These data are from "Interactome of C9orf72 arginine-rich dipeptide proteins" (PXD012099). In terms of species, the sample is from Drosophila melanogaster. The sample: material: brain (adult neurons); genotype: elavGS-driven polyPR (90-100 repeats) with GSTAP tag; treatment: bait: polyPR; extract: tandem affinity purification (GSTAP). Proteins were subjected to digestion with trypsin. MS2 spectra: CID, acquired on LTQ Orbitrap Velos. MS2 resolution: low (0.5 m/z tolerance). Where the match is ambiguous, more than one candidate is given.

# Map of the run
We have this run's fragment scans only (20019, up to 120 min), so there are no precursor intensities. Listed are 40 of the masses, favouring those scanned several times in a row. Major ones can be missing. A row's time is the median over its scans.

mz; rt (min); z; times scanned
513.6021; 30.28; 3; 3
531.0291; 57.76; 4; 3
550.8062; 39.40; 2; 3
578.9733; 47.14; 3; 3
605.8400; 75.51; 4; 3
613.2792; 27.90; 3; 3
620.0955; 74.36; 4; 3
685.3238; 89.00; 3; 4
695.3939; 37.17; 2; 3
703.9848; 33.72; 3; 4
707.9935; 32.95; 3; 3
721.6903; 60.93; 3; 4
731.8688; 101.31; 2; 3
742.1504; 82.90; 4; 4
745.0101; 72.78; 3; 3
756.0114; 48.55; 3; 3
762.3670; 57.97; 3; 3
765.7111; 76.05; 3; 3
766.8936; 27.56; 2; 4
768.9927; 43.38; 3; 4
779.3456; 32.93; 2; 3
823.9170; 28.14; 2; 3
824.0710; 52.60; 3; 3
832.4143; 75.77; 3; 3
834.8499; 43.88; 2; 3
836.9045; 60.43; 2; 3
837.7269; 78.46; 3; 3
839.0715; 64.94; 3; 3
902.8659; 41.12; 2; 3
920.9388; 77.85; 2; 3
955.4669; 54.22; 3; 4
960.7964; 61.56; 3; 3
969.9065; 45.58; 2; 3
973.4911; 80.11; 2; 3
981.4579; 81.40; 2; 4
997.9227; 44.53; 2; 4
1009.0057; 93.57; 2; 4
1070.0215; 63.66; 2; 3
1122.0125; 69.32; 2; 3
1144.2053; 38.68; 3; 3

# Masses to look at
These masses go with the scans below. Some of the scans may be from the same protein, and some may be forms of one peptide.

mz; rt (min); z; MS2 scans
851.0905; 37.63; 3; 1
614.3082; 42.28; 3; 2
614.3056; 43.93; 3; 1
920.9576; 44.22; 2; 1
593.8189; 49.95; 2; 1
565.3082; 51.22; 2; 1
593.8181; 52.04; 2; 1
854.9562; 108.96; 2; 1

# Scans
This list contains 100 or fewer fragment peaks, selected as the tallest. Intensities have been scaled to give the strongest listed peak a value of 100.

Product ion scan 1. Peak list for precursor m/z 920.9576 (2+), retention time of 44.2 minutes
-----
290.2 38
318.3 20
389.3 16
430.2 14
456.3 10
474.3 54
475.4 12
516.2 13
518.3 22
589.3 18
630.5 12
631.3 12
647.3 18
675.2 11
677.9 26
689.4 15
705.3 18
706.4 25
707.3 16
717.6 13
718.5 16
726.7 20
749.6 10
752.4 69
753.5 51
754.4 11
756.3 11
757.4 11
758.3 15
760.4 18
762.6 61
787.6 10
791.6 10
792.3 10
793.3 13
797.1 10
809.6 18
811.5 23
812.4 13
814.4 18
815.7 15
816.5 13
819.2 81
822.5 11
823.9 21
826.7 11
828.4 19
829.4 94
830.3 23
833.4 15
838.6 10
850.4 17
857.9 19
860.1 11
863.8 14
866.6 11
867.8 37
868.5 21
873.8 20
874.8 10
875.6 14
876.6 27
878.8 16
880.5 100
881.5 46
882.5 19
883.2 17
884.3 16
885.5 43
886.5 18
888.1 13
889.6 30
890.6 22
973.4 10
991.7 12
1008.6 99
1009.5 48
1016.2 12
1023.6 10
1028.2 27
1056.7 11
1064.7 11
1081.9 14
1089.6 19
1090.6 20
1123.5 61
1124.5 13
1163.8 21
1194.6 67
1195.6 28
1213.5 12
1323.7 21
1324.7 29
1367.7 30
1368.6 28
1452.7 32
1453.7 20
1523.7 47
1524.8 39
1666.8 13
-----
Peaks accounted for: {"y7+": 880.5, "y8+": 1008.6, "y14++": 819.2, "y6+": 752.4, "y10+": 1194.6, "y13++": 762.6, "y9+": 1123.5, "y4+": 474.3, "y8+ isotope": 1009.5, "y13+": 1523.7, "y7+ isotope": 881.5, "y13+ isotope": 1524.8, "a2+": 290.2, "y12+": 1452.7, "b11+": 1367.7, "y10+ isotope": 1195.6, "b11+ isotope": 1368.6, "b4+": 518.3, "y11+": 1323.7, "y12+ isotope": 1453.7, "b2+": 318.3, "b9+": 1089.6, "y5+": 589.3, "b5+": 647.3, "b3+": 389.3, "b7+": 833.4, "y9+ isotope": 1124.5, "b14+": 1666.8, "y4+ isotope": 475.4}
Sequence: [+57.0215]-FLAEEADKKYDEVAR [85%]
Source protein: Tropomyosin-1, isoforms 33/34 (Tm1, P49455)

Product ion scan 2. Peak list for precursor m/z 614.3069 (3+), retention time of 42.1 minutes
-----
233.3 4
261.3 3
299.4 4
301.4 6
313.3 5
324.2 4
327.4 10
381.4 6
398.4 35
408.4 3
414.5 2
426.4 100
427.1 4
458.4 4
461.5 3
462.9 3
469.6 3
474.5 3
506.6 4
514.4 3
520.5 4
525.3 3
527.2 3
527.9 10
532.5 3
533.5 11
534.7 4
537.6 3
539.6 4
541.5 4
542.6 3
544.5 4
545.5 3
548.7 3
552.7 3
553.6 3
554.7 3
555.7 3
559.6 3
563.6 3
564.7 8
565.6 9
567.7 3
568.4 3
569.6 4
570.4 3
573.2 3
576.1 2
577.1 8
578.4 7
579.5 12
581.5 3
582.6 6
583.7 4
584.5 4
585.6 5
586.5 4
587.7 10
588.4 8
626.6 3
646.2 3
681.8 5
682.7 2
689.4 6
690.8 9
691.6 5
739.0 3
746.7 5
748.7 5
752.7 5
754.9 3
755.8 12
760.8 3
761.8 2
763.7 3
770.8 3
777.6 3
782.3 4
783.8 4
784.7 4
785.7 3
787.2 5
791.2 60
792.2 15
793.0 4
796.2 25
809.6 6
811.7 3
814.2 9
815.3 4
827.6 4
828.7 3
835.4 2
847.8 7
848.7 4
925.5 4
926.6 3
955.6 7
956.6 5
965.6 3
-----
Peaks accounted for: {"y13++": 791.2, "y12++": 755.8, "y8++": 533.5, "y3-H2O+": 327.4, "y13+++": 527.9, "y14+++": 565.6, "y11++": 690.8, "y5+": 646.2}
Sequence: FLAEEADKKYD[+57.0215]EVAR [45%]; alternatively FLAEEADKKYDE[+57.0215]VAR [25%]
The fragments leave the site open.
Source protein: Tropomyosin-1, isoforms 33/34 (Tm1, P49455), if the peptide is right

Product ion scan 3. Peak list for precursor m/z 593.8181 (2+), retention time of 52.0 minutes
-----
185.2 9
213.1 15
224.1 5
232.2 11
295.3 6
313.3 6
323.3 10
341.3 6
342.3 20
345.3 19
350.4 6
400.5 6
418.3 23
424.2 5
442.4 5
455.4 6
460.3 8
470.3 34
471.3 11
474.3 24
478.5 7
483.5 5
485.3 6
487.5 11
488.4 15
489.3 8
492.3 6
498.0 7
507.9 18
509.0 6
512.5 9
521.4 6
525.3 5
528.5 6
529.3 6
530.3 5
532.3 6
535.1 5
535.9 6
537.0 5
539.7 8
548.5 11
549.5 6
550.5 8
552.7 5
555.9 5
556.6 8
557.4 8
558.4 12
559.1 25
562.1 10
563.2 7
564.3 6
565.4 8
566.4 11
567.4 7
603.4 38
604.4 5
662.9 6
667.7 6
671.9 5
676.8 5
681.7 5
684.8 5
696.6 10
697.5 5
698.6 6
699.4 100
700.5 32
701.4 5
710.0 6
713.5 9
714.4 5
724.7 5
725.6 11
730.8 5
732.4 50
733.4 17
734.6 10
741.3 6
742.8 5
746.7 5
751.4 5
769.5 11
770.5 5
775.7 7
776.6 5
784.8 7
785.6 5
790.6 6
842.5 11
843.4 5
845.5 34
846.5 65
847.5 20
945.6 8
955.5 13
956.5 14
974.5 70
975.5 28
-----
Peaks accounted for: no ion series assigned
Sequence: unassigned

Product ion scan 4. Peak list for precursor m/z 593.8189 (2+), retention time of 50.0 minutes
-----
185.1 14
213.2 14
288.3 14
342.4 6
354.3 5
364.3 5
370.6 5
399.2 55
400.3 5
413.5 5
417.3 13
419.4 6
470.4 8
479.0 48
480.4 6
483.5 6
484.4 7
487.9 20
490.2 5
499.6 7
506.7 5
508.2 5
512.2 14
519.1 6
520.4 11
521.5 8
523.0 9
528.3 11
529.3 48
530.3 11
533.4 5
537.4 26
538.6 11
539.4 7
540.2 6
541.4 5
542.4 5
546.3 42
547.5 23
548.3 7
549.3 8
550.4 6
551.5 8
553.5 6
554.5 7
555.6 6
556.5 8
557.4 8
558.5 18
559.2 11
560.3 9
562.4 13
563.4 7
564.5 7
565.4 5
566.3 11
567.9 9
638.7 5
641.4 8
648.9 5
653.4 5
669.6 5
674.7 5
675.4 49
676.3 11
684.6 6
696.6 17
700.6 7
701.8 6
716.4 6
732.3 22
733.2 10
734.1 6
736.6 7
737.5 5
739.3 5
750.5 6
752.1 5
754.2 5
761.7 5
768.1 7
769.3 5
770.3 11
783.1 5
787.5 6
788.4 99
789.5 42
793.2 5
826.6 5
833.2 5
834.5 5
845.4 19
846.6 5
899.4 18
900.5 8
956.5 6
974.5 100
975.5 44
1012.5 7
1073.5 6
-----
Peaks accounted for: {"y7+": 974.5, "y6+": 788.4, "b3+": 399.2, "y5+": 675.4, "y7-H2O++": 479.0, "y7+ isotope": 975.5, "y4+": 546.3, "y6+ isotope": 789.5, "y8++": 537.4, "y7++": 487.9, "b7+": 899.4, "a2+": 185.1, "b4+": 512.2, "y2+": 288.3, "b2+": 213.2, "y3+": 417.3, "y4-H2O+ or y8-H2O++": 528.3, "b6+": 770.3, "y5+ isotope": 676.3, "b7+ isotope": 900.5, "b5+": 641.4, "b8+": 1012.5, "y7-H2O+": 956.5, "y8+": 1073.5}
Sequence: IVE[+57.0215]LEEELR [70%]
Source protein: Tropomyosin-1, isoforms 33/34 (Tm1, P49455), if the peptide is right

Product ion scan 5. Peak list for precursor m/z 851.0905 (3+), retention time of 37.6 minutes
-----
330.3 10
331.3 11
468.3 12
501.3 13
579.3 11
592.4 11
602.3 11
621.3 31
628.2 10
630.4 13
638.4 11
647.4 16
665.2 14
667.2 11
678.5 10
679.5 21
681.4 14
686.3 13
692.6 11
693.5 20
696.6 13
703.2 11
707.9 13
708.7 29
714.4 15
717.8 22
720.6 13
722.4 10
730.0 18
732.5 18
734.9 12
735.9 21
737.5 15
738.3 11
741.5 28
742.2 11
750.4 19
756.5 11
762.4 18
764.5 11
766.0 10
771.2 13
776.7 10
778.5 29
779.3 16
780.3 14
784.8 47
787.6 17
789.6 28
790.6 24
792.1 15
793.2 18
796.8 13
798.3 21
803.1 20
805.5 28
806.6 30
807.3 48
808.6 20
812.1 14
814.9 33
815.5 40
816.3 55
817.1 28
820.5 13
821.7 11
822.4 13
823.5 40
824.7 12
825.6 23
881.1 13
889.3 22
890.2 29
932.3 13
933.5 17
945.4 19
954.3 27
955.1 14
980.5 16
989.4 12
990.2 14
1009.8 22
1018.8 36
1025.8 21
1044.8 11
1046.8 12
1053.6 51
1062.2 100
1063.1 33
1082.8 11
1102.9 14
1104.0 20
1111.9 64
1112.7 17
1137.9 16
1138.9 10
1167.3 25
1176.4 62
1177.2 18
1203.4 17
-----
Peaks accounted for: {"y17++": 1062.2, "y18++": 1111.9, "y19++": 1176.4, "y19+++": 784.8, "b14++": 815.5, "y16++": 1018.8, "y15++": 954.3, "y13++": 825.6, "b20++": 1203.4, "y5+": 630.4, "b18++": 1082.8}
Sequence: SLEVSEEKANQREEEYKNQIK [99%]
Source protein: Tropomyosin-1, isoforms 33/34 (Tm1, P49455)

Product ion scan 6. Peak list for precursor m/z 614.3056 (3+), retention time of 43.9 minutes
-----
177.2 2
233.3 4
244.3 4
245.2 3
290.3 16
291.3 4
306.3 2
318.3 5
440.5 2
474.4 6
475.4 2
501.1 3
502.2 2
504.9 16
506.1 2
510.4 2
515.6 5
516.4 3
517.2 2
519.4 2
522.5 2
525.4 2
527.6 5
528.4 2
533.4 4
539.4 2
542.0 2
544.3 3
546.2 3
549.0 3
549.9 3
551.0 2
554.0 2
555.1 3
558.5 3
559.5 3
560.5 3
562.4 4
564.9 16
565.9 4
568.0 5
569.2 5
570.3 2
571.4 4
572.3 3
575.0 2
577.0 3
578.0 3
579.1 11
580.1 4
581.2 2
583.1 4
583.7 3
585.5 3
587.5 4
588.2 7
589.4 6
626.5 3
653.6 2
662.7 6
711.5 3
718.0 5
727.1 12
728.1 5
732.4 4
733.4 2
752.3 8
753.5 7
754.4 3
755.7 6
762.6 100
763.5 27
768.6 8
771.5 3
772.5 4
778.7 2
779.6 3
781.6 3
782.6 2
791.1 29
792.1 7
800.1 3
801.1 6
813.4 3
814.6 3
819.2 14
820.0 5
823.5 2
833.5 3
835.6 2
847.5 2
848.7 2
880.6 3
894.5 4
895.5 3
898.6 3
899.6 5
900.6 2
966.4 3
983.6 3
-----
The same neutral mass as scan 1, in a different charge state and at about the same time. The peaks in common include scan 1's b2+, b7+, y6+, y13++ and y14++.
Peaks accounted for: {"y13++": 762.6, "y8++": 504.9, "a2+": 290.3, "y14++": 819.2, "y12++": 727.1, "y6+": 752.3, "b2+": 318.3, "b7+": 833.5}
Sequence: [+57.0215]-FLAEEADKKYDEVAR [70%]
Source protein: Tropomyosin-1, isoforms 33/34 (Tm1, P49455), if the peptide is right

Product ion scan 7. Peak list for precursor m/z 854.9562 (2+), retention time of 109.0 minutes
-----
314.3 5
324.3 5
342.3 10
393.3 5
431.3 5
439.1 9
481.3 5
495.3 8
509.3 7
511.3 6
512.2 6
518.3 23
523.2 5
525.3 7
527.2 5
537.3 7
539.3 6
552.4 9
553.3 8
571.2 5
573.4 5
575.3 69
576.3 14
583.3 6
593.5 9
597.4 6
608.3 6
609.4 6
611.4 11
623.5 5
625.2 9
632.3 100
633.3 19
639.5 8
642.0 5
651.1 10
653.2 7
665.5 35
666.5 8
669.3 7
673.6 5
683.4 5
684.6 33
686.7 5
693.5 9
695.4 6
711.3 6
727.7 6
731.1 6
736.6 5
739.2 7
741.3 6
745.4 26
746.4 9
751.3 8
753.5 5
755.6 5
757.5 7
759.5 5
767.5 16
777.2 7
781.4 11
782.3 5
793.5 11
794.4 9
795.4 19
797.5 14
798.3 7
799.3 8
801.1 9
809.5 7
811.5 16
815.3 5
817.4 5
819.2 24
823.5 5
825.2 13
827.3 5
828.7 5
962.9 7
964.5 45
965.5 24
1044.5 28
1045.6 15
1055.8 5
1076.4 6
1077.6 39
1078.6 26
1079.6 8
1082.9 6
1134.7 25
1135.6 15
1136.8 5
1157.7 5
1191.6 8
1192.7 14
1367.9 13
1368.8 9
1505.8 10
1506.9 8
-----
Peaks accounted for: {"y7+": 632.3, "y6+": 575.3, "b8+": 964.5, "b9+": 1077.6, "b6+": 665.5, "y13++": 684.6, "y10+": 1044.5, "y8+": 745.4, "b9+ isotope": 1078.6, "b10+": 1134.7, "b8+ isotope": 965.5, "y5+": 518.3, "y7+ isotope": 633.3, "b10+ isotope": 1135.6, "y10+ isotope": 1045.6, "y6+ isotope": 576.3, "y13+": 1367.9, "b3+": 342.3, "b14+": 1505.8, "b4+": 439.1, "b5+": 552.4, "y8+ isotope": 746.4, "y13+ isotope": 1368.8, "b11+": 1191.6, "b14+ isotope": 1506.9, "b6+ isotope": 666.5, "a3+": 314.3, "y11+": 1157.7, "b3-H2O+": 324.3, "a7+": 823.5}
Sequence: [+42.0106]-ADIPIIWILGGPGC[+57.0215]GK [99%]
Source protein: Adenylate kinase 1 (Ak1, Q8IQG9)

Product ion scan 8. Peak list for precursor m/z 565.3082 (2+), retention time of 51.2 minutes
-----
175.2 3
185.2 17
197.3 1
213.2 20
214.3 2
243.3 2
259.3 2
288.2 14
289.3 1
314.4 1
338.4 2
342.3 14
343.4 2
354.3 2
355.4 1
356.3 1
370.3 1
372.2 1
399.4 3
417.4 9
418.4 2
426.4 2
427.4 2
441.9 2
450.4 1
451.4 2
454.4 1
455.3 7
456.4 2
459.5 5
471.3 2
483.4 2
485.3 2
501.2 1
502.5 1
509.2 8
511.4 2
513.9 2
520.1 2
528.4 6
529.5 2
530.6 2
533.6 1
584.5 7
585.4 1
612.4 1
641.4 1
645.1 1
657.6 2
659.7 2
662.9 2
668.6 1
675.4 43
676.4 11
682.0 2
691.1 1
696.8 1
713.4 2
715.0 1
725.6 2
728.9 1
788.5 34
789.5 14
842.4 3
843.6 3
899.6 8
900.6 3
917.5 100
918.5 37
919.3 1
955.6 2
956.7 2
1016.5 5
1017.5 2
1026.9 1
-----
Peaks accounted for: {"y7+": 917.5, "y5+": 675.4, "y7+ isotope": 918.5, "y6+": 788.5, "b2+": 213.2, "a2+": 185.2, "y2+": 288.2, "b3+": 342.3, "y6+ isotope": 789.5, "y5+ isotope": 676.4, "y3+": 417.4, "y7-H2O+": 899.6, "y8++": 509.2, "b5+": 584.5, "b4+": 455.3, "y4-H2O+": 528.4, "y8+": 1016.5, "y7++": 459.5, "b7+": 842.4, "y7-H2O+ isotope": 900.6, "y1+": 175.2, "y3-H2O+": 399.4, "y3+ isotope": 418.4, "b6+": 713.4, "y4-H2O+ isotope": 529.5, "a4+": 427.4, "y8+ isotope": 1017.5, "b4+ isotope": 456.4, "b5+ isotope": 585.4}
Sequence: IVELEEELR [99%]
Source protein: Tropomyosin-1, isoforms 33/34 (Tm1, P49455)

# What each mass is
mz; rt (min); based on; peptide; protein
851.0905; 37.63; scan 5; SLEVSEEKANQREEEYKNQIK; Tm1
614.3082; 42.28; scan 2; FLAEEADKKYD[+57.0215]EVAR (only a guess); Tm1, if the peptide is right
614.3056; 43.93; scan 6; [+57.0215]-FLAEEADKKYDEVAR (uncertain); Tm1, if the peptide is right
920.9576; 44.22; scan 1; [+57.0215]-FLAEEADKKYDEVAR; Tm1
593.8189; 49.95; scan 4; IVE[+57.0215]LEEELR (uncertain); Tm1, if the peptide is right
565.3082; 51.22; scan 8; IVELEEELR; Tm1
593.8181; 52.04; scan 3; unknown; -
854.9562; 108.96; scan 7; [+42.0106]-ADIPIIWILGGPGC[+57.0215]GK; Ak1

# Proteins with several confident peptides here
- Scans 1, 5 and 8: 3 peptides of Tropomyosin-1, isoforms 33/34 (Tm1, P49455). These scans cover residues 153-167, 190-198 and 206-226 of its 518 residues. Scans 2, 4 and 6 may belong here too.